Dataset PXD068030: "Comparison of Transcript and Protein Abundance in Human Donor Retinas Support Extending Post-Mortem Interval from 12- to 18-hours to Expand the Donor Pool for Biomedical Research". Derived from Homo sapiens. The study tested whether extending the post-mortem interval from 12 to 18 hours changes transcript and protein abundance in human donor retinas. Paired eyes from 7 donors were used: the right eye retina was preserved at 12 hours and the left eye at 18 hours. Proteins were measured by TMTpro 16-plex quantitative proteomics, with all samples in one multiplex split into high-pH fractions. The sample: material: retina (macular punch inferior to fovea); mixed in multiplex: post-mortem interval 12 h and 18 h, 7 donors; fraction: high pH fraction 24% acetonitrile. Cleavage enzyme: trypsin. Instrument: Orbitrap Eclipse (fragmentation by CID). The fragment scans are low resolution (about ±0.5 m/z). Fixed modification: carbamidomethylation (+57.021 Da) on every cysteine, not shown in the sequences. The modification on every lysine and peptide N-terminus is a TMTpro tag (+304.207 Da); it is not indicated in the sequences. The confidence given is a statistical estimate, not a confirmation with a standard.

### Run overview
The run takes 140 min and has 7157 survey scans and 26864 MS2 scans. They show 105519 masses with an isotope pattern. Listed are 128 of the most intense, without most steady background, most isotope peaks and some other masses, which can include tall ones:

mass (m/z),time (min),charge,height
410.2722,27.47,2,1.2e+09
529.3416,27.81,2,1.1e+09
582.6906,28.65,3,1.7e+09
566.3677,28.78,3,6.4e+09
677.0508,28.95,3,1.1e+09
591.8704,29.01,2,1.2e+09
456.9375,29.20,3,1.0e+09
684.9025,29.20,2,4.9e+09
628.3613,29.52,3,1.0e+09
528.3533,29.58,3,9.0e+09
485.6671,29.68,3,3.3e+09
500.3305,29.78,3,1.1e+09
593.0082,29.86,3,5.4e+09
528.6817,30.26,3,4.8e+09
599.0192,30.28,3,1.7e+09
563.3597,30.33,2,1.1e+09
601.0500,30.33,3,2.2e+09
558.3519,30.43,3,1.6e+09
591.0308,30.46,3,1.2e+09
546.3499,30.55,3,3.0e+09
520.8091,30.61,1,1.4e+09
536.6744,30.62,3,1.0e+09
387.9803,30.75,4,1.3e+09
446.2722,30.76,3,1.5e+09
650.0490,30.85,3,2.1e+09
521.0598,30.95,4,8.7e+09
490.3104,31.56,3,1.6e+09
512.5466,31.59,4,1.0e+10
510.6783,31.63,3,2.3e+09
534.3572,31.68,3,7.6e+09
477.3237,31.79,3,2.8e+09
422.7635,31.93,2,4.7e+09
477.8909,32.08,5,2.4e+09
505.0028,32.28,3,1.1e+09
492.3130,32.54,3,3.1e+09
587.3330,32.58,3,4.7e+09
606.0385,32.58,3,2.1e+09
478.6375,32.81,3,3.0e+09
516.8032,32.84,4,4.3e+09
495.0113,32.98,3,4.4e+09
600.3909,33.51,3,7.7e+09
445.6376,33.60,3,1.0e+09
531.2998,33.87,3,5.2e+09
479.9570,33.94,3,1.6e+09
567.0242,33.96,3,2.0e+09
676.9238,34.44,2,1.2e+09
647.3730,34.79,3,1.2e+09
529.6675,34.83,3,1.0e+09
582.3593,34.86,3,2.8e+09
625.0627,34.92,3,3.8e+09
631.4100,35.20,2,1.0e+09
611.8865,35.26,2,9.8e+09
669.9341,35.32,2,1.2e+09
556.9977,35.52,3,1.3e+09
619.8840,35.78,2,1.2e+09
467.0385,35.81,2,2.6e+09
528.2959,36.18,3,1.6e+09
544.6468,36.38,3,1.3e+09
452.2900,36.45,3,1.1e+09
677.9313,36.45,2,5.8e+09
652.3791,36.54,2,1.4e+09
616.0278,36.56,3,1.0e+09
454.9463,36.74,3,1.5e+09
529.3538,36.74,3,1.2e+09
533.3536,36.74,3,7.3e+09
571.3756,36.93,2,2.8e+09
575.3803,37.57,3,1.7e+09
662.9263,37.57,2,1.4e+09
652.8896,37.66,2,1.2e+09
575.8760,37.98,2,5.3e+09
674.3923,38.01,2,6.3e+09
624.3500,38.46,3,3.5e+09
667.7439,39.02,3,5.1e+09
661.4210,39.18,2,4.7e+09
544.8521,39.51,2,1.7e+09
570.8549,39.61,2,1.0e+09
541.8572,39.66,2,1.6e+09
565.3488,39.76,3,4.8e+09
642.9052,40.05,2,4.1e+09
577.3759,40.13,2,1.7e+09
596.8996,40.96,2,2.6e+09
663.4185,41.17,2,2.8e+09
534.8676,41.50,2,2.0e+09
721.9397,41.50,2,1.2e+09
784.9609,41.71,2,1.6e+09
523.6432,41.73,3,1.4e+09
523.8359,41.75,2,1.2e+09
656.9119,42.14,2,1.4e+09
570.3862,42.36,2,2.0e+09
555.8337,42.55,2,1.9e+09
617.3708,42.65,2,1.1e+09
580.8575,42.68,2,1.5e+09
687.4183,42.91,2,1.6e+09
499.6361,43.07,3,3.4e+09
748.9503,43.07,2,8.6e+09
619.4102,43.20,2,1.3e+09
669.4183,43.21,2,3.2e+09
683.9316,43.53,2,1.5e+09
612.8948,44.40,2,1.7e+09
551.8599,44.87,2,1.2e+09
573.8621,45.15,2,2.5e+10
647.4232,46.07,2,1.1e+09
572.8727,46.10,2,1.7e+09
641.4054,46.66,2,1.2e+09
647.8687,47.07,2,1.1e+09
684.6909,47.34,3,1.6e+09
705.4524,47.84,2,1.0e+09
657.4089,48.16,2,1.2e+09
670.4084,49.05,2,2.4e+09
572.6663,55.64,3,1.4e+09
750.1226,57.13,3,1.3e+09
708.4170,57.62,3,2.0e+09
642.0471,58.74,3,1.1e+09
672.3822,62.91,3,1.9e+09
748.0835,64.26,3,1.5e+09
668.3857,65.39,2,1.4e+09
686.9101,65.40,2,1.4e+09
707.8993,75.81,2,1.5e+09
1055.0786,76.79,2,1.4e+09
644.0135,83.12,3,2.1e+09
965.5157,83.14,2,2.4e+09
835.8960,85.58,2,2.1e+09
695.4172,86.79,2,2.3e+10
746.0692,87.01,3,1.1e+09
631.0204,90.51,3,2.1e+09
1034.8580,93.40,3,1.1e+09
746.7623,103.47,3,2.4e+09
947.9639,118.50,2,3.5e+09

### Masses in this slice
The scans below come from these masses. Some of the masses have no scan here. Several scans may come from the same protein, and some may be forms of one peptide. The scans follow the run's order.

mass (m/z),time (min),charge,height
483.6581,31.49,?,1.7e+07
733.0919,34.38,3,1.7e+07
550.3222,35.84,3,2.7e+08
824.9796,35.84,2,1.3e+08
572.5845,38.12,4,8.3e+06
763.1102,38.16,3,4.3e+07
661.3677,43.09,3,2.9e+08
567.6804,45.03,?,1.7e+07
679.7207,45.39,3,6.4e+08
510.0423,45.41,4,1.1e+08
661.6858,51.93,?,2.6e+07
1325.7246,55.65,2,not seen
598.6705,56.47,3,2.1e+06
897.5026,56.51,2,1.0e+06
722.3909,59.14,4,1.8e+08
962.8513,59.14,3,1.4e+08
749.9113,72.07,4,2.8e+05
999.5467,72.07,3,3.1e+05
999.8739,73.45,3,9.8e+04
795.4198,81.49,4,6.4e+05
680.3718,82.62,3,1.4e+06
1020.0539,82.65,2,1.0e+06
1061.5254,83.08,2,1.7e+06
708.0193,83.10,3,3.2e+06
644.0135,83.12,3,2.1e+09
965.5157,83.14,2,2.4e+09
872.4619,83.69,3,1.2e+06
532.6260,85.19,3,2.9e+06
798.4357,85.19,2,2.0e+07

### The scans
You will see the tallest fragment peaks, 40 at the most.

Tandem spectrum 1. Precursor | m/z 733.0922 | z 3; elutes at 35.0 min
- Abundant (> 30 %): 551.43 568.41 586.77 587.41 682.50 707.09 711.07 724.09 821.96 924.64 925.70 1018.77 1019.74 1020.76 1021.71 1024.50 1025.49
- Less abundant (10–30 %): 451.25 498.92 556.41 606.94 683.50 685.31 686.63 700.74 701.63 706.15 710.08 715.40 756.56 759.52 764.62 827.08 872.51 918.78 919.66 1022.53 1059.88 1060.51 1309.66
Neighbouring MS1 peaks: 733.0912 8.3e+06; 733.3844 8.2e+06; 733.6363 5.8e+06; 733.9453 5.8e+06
ID: KVQHAPLEMGPQPR isolated at M+1 60%
Protein: S-arrestin (SAG, P10523), if the peptide is right
Labelled peaks: 551.43 is b4++, 586.77 is b5++, 685.31 is y6, 756.56 is b8++, 821.96 is b9++, 1024.50 is y9, 1025.49 is y9 M+1

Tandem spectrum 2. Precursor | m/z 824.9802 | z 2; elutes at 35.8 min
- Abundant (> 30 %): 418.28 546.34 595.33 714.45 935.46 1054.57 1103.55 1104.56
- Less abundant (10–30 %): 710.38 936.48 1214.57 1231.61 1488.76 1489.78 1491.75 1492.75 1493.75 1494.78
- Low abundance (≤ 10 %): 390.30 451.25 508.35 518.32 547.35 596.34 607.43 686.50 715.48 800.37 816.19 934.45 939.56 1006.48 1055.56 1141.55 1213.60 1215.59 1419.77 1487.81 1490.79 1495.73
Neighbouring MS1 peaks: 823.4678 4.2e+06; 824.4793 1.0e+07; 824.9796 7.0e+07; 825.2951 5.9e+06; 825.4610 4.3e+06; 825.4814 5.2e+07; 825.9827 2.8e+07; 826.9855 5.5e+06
ID: LQPAPQDSGK 99%
Protein: S-arrestin (SAG, P10523)
Labelled peaks: 390.30 is a1, 418.28 is b1, 451.25 is y1, 508.35 is y2, 518.32 is a2, 546.34 is b2, 547.35 is b2 M+1, 595.33 is y3, 596.34 is y3 M+1, 607.43 is y9-H2O++, 686.50 is a4, 710.38 is y4, 714.45 is b4, 715.48 is b4 M+1, 816.19 is prec-H2O++, 935.46 is y6, 936.48 is y6 M+1, 939.56 is b6, 1006.48 is y7, 1054.57 is b7, 1055.56 is b7 M+1, 1103.55 is y8, 1104.56 is y8 M+1, 1141.55 is b8, 1213.60 is y9-H2O, 1214.57 is y9-NH3, 1215.59 is y9-NH3 M+1, 1231.61 is y9

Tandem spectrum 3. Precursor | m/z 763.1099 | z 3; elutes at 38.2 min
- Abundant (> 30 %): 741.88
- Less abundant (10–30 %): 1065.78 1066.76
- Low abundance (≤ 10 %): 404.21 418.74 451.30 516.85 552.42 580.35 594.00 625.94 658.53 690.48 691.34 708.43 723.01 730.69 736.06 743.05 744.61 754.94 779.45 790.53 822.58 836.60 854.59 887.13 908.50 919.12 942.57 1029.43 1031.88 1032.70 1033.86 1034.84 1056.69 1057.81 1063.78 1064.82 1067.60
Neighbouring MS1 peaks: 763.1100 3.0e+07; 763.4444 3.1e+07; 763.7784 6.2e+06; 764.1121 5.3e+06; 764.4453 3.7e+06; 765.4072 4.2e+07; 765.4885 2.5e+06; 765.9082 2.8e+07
ID: VKPVAM(ox)EEAQEK 99%
Protein: S-arrestin (SAG, P10523)
Labelled peaks: 451.30 is y1, 516.85 is b4++, 552.42 is b5++, 580.35 is y2, 625.94 is b6++, 708.43 is y3, 779.45 is y4, 790.53 is b9++, 836.60 is b2, 854.59 is b10++, 908.50 is y5, 919.12 is b11++, 942.57 is y11++, 1032.70 is b4

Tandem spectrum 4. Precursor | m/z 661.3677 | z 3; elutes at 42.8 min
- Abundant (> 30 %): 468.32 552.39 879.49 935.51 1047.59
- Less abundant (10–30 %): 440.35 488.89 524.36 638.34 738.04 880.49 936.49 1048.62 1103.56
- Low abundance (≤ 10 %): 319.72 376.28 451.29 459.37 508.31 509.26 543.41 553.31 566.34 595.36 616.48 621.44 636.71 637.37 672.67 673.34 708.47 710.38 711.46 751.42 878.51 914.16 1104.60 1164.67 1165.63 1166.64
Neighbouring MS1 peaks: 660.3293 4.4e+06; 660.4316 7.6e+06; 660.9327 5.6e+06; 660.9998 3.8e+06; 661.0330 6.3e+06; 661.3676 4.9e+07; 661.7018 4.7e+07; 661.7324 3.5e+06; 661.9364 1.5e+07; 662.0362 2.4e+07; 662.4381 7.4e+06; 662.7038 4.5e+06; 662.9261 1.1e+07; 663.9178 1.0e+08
Compared with scan 2, this peptide measures about 333.14 Da heavier. Recurring here: that scan's y1, y2, y3, y4, y6 and y8. Shifted by that mass: that scan's b1 to 751.42 (b4 here), b2 to 879.49 (b5 here), b4 to 1047.59 (b7 here).
ID: SVM(ox)LQPAPQDSGK 99%
Protein: S-arrestin (SAG, P10523)
Labelled peaks: 440.35 is b5++, 451.29 is y1, 459.37 is y6-H2O++, 468.32 is y6++, 488.89 is b6++, 508.31 is y2, 509.26 is y2 M+1, 524.36 is b7++, 543.41 is y8-H2O++, 552.39 is y8++, 595.36 is y3, 616.48 is y9++, 638.34 is b3, 673.34 is y10++, 710.38 is y4, 711.46 is y4 M+1, 738.04 is b11++, 751.42 is b4, 879.49 is b5, 880.49 is b5 M+1, 935.51 is y6, 936.49 is y6 M+1, 1047.59 is b7, 1048.62 is b7 M+1, 1103.56 is y8, 1104.60 is y8 M+1

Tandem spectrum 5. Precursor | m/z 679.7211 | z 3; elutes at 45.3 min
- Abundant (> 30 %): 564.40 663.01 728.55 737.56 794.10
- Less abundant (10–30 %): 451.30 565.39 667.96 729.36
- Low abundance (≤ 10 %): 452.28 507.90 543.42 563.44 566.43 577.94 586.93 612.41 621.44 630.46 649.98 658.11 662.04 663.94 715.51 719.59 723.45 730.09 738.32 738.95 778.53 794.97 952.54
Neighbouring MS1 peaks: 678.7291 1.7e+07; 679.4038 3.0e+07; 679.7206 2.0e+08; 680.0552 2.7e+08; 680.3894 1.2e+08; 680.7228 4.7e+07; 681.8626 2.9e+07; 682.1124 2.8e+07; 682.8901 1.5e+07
ID: HEDTNLASSTIIK 99%
Protein: S-arrestin (SAG, P10523)
Labelled peaks: 451.30 is y1, 452.28 is y1 M+1, 507.90 is b6++, 564.40 is y2, 565.39 is y2 M+1, 586.93 is b8++, 621.44 is b9-H2O++, 630.46 is b9++, 728.55 is b11-H2O++, 737.56 is b11++, 794.10 is b12++, 952.54 is y6

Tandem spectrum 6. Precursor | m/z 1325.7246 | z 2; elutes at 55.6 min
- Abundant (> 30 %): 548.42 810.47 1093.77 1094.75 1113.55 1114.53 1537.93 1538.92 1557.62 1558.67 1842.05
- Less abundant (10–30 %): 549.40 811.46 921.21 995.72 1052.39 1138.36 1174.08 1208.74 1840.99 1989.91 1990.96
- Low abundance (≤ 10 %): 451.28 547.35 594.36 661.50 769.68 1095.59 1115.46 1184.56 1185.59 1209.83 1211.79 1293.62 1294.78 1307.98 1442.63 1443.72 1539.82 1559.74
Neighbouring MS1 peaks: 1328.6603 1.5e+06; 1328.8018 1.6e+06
ID: AFATDSTDAEEDKIPK 99%
Protein: S-arrestin (SAG, P10523)
Labelled peaks: 451.28 is y1, 548.42 is y2, 549.40 is y2 M+1, 594.36 is b3, 661.50 is y3, 769.68 is y8++, 810.47 is b5, 811.46 is b5 M+1, 921.21 is y11++, 995.72 is b13++, 1052.39 is b14++, 1093.77 is y4, 1094.75 is y4 M+1, 1113.55 is b8, 1114.53 is b8 M+1, 1138.36 is y15++, 1184.56 is b9, 1185.59 is b9 M+1, 1208.74 is y5, 1209.83 is y5 M+1, 1442.63 is b11, 1443.72 is b11 M+1, 1537.93 is y8, 1538.92 is y8 M+1, 1557.62 is b12, 1558.67 is b12 M+1, 1840.99 is y11, 1989.91 is b13

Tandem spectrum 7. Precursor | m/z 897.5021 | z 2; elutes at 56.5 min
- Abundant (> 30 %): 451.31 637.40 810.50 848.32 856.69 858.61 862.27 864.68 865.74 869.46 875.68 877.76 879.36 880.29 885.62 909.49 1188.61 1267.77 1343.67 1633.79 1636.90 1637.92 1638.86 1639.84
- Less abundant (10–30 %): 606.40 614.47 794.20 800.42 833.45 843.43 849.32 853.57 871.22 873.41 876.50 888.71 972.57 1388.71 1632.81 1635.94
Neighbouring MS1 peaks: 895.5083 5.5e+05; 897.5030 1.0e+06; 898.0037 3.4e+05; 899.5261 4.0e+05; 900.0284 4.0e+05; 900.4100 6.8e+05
ID: TTVGMDGTLYK 99%
Protein: Hexokinase HKDC1 (HKDC1, Q2TB90)
Labelled peaks: 451.31 is y1, 606.40 is b3, 614.47 is y2, 810.50 is y4-H2O, 885.62 is y5, 888.71 is prec-H2O++, 909.49 is b6, 1188.61 is y8, 1343.67 is b10, 1388.71 is y10

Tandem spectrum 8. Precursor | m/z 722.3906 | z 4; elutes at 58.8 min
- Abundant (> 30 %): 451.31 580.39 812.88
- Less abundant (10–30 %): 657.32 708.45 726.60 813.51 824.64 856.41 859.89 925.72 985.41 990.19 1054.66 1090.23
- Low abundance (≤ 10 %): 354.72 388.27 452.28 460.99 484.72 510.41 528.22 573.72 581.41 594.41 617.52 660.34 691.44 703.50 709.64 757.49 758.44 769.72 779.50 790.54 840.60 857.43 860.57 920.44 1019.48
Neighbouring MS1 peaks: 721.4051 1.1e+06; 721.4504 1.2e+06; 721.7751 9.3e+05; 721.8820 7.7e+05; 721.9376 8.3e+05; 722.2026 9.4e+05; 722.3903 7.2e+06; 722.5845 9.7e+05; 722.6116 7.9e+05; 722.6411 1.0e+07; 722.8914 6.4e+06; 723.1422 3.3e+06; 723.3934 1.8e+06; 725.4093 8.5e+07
Relative to scan 3, this peptide measures about 599.23 Da heavier. Shared peaks include that scan's y1, y2, y3 and y4. Shifted by that mass, divided by the ion's charge: scan 3's b9++ to 1090.23 (b14++ here).
ID: SSDYYVKPVAMEEAQEK 99%
Protein: S-arrestin (SAG, P10523)
Labelled peaks: 354.72 is y3++, 451.31 is y1, 452.28 is y1 M+1, 580.39 is y2, 581.41 is y2 M+1, 594.41 is b3, 691.44 is y3-NH3, 708.45 is y3, 709.64 is y3 M+1, 726.60 is b7++, 757.49 is b4, 779.50 is y4, 824.64 is b9++, 859.89 is b10++, 920.44 is b5, 925.72 is b11++ or y11-H2O++, 990.19 is b12++, 1019.48 is b6, 1054.66 is b13++, 1090.23 is b14++

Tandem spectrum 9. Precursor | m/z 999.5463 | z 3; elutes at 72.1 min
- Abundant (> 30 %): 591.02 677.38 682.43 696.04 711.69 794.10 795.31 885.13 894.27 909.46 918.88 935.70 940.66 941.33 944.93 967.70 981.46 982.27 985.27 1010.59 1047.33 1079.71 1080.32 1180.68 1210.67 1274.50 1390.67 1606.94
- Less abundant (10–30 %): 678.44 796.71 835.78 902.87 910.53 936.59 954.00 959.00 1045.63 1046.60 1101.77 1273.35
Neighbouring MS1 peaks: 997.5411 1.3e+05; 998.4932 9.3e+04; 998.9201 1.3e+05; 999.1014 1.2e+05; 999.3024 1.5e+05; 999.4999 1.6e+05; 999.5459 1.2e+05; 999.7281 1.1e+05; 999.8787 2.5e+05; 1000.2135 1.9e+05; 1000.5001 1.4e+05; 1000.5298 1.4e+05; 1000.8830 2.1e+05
ID: EIYFHGEPIPVTVTVTNNTEK 90%
Protein: S-arrestin (SAG, P10523)
Labelled peaks: 591.02 is b7++, 682.43 is a3, 696.04 is b9++, 794.10 is b11++, 835.78 is b12-H2O++, 885.13 is b13-H2O++, 894.27 is b13++, 909.46 is y5, 910.53 is y5 M+1, 935.70 is b14-H2O++, 944.93 is b14++, 1010.59 is y6, 1101.77 is b17++, 1180.68 is b7, 1210.67 is y8, 1273.35 is y20-H2O++, 1390.67 is b9, 1606.94 is y12

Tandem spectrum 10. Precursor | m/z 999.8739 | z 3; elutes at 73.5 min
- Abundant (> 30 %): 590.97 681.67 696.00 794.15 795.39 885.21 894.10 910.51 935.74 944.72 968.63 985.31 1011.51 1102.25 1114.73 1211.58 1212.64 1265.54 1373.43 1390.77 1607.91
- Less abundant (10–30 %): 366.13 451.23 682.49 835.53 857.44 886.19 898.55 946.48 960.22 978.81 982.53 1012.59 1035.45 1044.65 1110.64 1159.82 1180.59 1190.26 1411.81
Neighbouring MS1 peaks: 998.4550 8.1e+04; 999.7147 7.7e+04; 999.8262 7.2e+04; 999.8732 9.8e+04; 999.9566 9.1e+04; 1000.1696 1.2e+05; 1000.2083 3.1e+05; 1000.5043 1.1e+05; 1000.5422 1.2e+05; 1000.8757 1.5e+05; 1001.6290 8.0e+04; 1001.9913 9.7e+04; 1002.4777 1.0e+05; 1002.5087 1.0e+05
Relative to scan 9, the neutral mass is about 0.98 Da heavier. Shared peaks include scan 9's b7, b7++, b9, b9++, b11++, b13++, b14++ and b17++.
ID: EIYFHGEPIPVTVTVTN(deam)NTEK 95%
Protein: S-arrestin (SAG, P10523)
Labelled peaks: 451.23 is y1, 590.97 is b7++, 696.00 is b9++, 794.15 is b11++, 795.39 is y4, 835.53 is b12-H2O++, 857.44 is b4, 885.21 is b13-H2O++, 894.10 is b13++, 910.51 is y5, 935.74 is b14-H2O++, 944.72 is b14++, 985.31 is b15-H2O++, 1011.51 is y6, 1012.59 is y6 M+1, 1035.45 is b16-H2O++, 1044.65 is b16++, 1102.25 is b17++, 1110.64 is y7, 1180.59 is b7, 1211.58 is y8, 1212.64 is y8 M+1, 1390.77 is b9, 1411.81 is y10, 1607.91 is y12

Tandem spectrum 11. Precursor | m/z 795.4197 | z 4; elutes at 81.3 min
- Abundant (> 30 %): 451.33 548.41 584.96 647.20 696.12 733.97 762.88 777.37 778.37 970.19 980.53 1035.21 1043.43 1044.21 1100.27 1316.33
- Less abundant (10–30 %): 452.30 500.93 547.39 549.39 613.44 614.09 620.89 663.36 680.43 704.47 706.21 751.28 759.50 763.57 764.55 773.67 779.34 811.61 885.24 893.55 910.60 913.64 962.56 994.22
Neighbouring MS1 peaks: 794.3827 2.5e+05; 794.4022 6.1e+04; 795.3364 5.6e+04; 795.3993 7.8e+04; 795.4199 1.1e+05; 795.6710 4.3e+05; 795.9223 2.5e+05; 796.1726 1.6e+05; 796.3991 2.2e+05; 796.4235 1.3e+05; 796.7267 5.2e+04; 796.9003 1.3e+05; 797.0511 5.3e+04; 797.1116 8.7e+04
ID: ERIPEAPAGPPSDFGLFLSDDDPK 99%
Protein: Talin-1 (TLN1, Q9Y490)
Labelled peaks: 451.33 is y1, 452.30 is y1 M+1, 500.93 is b6++, 547.39 is y7++, 548.41 is y2, 584.96 is b8++, 613.44 is b9++, 620.89 is y8++, 663.36 is y3, 811.61 is b13++, 885.24 is b14++, 893.55 is y5, 913.64 is b15++, 962.56 is y6-H2O, 970.19 is b16++, 980.53 is y6, 1043.43 is b17++, 1100.27 is b18++, 1316.33 is b22++

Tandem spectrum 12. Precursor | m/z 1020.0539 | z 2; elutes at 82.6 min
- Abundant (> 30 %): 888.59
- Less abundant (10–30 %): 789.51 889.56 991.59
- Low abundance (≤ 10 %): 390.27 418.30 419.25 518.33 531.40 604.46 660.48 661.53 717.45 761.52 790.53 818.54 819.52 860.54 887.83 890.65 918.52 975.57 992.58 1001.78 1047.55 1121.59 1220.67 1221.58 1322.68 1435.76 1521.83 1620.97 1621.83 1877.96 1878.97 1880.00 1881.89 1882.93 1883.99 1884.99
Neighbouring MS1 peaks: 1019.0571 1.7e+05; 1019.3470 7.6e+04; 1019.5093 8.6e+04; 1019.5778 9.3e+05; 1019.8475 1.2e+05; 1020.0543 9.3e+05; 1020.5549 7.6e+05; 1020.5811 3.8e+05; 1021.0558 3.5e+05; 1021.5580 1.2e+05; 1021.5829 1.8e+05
ID: LGELTSSEVATEVPFR 90%
Protein: S-arrestin (SAG, P10523)
Labelled peaks: 418.30 is b1, 518.33 is y4, 717.45 is b4, 818.54 is b5, 819.52 is y7, 888.59 is b6-NH3, 889.56 is b6-NH3 M+1, 975.57 is b7-NH3, 992.58 is b7, 1121.59 is b8, 1220.67 is b9, 1322.68 is y12, 1521.83 is b12, 1620.97 is b13, 1621.83 is y15

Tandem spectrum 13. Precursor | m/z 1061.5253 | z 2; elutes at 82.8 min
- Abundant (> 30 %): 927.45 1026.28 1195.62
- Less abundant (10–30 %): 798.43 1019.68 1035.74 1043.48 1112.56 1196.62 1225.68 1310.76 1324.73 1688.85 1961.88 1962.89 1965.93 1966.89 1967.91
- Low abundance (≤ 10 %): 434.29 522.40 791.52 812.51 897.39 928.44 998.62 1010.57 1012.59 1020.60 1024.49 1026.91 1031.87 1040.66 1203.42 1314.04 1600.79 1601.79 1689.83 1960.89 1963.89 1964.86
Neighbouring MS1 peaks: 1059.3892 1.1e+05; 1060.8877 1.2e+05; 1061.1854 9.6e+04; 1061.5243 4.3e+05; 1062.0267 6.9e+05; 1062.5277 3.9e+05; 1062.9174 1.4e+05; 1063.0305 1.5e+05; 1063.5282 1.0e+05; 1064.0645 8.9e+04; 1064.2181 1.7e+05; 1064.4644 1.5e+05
ID: ESYQDANLVFEEFAR 99%
Protein: S-arrestin (SAG, P10523)
Labelled peaks: 434.29 is b1, 522.40 is y4, 798.43 is y6, 812.51 is b4, 897.39 is y7, 927.45 is b5, 928.44 is b5 M+1, 998.62 is b6, 1010.57 is y8, 1112.56 is b7, 1195.62 is y10, 1196.62 is y10 M+1, 1225.68 is b8, 1310.76 is y11, 1324.73 is b9, 1600.79 is b11, 1688.85 is y14, 1689.83 is y14 M+1

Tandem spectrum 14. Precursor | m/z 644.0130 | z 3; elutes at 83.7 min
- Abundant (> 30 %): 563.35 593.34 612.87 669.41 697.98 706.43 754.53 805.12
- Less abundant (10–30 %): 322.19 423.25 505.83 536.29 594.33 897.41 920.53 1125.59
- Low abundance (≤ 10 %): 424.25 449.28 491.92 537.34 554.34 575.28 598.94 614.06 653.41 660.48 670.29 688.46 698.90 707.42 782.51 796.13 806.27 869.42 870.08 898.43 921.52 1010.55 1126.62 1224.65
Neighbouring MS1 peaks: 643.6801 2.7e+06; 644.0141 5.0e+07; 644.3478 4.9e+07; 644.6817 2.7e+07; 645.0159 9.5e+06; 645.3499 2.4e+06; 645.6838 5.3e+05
ID: YGQEDIDVIGLTFR 99%
Protein: S-arrestin (SAG, P10523)
Labelled peaks: 322.19 is y2, 423.25 is y3, 424.25 is y3 M+1, 449.28 is b5++, 505.83 is b6++, 536.29 is y4, 537.34 is y4 M+1, 554.34 is b7-H2O++, 563.35 is b7++, 593.34 is y5, 594.33 is y5 M+1, 612.87 is b8++, 653.41 is b3, 660.48 is b9-H2O++, 669.41 is b9++, 688.46 is y6-H2O, 697.98 is b10++, 706.43 is y6, 707.42 is y6 M+1, 754.53 is b11++, 782.51 is b4, 796.13 is b12-H2O++, 805.12 is b12++, 897.41 is b5, 898.43 is b5 M+1, 920.53 is y8, 921.52 is y8 M+1, 1010.55 is b6, 1125.59 is b7, 1126.62 is b7 M+1, 1224.65 is b8

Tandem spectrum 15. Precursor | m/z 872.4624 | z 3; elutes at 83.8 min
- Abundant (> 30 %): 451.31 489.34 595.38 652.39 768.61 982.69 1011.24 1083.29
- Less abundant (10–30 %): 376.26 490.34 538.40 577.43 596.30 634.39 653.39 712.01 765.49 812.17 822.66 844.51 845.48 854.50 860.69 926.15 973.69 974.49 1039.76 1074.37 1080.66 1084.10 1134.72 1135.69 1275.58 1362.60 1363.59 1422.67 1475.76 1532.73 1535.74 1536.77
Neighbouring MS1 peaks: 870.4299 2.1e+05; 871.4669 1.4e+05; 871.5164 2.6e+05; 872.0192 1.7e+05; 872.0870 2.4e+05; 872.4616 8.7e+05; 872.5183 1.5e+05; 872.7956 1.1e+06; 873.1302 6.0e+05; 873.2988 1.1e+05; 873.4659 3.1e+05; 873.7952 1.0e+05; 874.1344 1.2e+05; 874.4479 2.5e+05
ID: AIPDGSEN(deam)GEFLSLDLGGSK 95%
Protein: Hexokinase HKDC1 (HKDC1, Q2TB90)
Labelled peaks: 376.26 is b1, 451.31 is y1, 489.34 is b2, 490.34 is b2 M+1, 538.40 is y2, 577.43 is y3-H2O, 595.38 is y3, 596.30 is y3 M+1, 634.39 is y4-H2O, 652.39 is y4, 653.39 is y4 M+1, 712.01 is b11++, 765.49 is y5, 768.61 is b12++, 812.17 is b13++, 926.15 is b15++, 973.69 is b16-H2O++, 974.49 is b7, 982.69 is b16++, 1011.24 is b17++, 1039.76 is b18++, 1080.66 is y8, 1083.29 is b19++, 1275.58 is b10, 1422.67 is b11, 1535.74 is b12, 1536.77 is b12 M+1

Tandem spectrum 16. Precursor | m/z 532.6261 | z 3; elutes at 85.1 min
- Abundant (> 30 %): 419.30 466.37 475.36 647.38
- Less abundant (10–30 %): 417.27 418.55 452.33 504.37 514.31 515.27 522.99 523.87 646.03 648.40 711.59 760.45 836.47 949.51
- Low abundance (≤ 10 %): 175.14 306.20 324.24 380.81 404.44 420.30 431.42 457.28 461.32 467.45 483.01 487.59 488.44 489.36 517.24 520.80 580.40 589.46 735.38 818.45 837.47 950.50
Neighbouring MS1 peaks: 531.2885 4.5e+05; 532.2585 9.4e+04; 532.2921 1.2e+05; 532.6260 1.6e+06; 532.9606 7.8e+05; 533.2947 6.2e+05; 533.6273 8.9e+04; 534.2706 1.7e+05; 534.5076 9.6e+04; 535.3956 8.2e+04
ID: LSDDTLLDIMR 99%
Protein: Hexokinase HKDC1 (HKDC1, Q2TB90)
Labelled peaks: 175.14 is y1, 306.20 is y2, 324.24 is y5++, 380.81 is y6++, 419.30 is y3, 420.30 is y3 M+1, 431.42 is y7++, 466.37 is b6-H2O++, 475.36 is b6++, 517.24 is y4-NH3, 522.99 is b7-H2O++, 580.40 is b8-H2O++, 589.46 is b8++, 646.03 is b9++, 647.38 is y5, 648.40 is y5 M+1, 711.59 is b10++, 735.38 is b4, 760.45 is y6, 818.45 is b5-H2O, 836.47 is b5, 837.47 is b5 M+1, 949.51 is b6, 950.50 is b6 M+1

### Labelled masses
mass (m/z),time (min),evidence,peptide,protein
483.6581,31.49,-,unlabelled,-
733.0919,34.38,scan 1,KVQHAPLEMGPQPR isolated at M+1 (uncertain),"SAG, if the peptide is right"
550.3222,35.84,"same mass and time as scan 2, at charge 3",LQPAPQDSGK,SAG
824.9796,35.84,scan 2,LQPAPQDSGK,SAG
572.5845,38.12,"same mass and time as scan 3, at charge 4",VKPVAM(ox)EEAQEK,SAG
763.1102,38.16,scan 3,VKPVAM(ox)EEAQEK,SAG
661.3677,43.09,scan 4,SVM(ox)LQPAPQDSGK,SAG
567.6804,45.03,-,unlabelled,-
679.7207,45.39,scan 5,HEDTNLASSTIIK,SAG
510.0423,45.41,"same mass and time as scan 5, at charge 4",HEDTNLASSTIIK,SAG
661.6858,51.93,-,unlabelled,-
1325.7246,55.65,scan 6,AFATDSTDAEEDKIPK,SAG
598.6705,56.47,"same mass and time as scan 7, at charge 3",TTVGMDGTLYK,HKDC1
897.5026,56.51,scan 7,TTVGMDGTLYK,HKDC1
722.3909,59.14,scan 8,SSDYYVKPVAMEEAQEK,SAG
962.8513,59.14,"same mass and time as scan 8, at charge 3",SSDYYVKPVAMEEAQEK,SAG
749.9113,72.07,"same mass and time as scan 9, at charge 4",EIYFHGEPIPVTVTVTNNTEK,SAG
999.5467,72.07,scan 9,EIYFHGEPIPVTVTVTNNTEK,SAG
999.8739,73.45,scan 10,EIYFHGEPIPVTVTVTN(deam)NTEK,SAG
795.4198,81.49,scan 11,ERIPEAPAGPPSDFGLFLSDDDPK,TLN1
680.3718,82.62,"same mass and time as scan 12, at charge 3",LGELTSSEVATEVPFR,SAG
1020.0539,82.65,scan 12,LGELTSSEVATEVPFR,SAG
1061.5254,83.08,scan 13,ESYQDANLVFEEFAR,SAG
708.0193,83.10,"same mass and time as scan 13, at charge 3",ESYQDANLVFEEFAR,SAG
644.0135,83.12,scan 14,YGQEDIDVIGLTFR,SAG
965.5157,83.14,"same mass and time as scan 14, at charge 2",YGQEDIDVIGLTFR,SAG
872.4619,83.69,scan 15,AIPDGSEN(deam)GEFLSLDLGGSK,HKDC1
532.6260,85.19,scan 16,LSDDTLLDIMR,HKDC1
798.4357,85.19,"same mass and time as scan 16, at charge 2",LSDDTLLDIMR,HKDC1

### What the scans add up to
- Scans 2, 3, 4, 5, 6, 8, 9, 10, 12, 13 and 14: 10 peptides of S-arrestin (SAG, P10523). These scans cover residues 71-84, 133-145, 155-170, 216-236, 255-271, 305-317, 343-358 and 370-384 of its 405 residues. Scan 1 may belong here too.
- Scans 7, 15 and 16: 3 peptides of Hexokinase HKDC1 (HKDC1, Q2TB90). These scans cover residues 31-41, 70-89 and 408-418 of its 917 residues.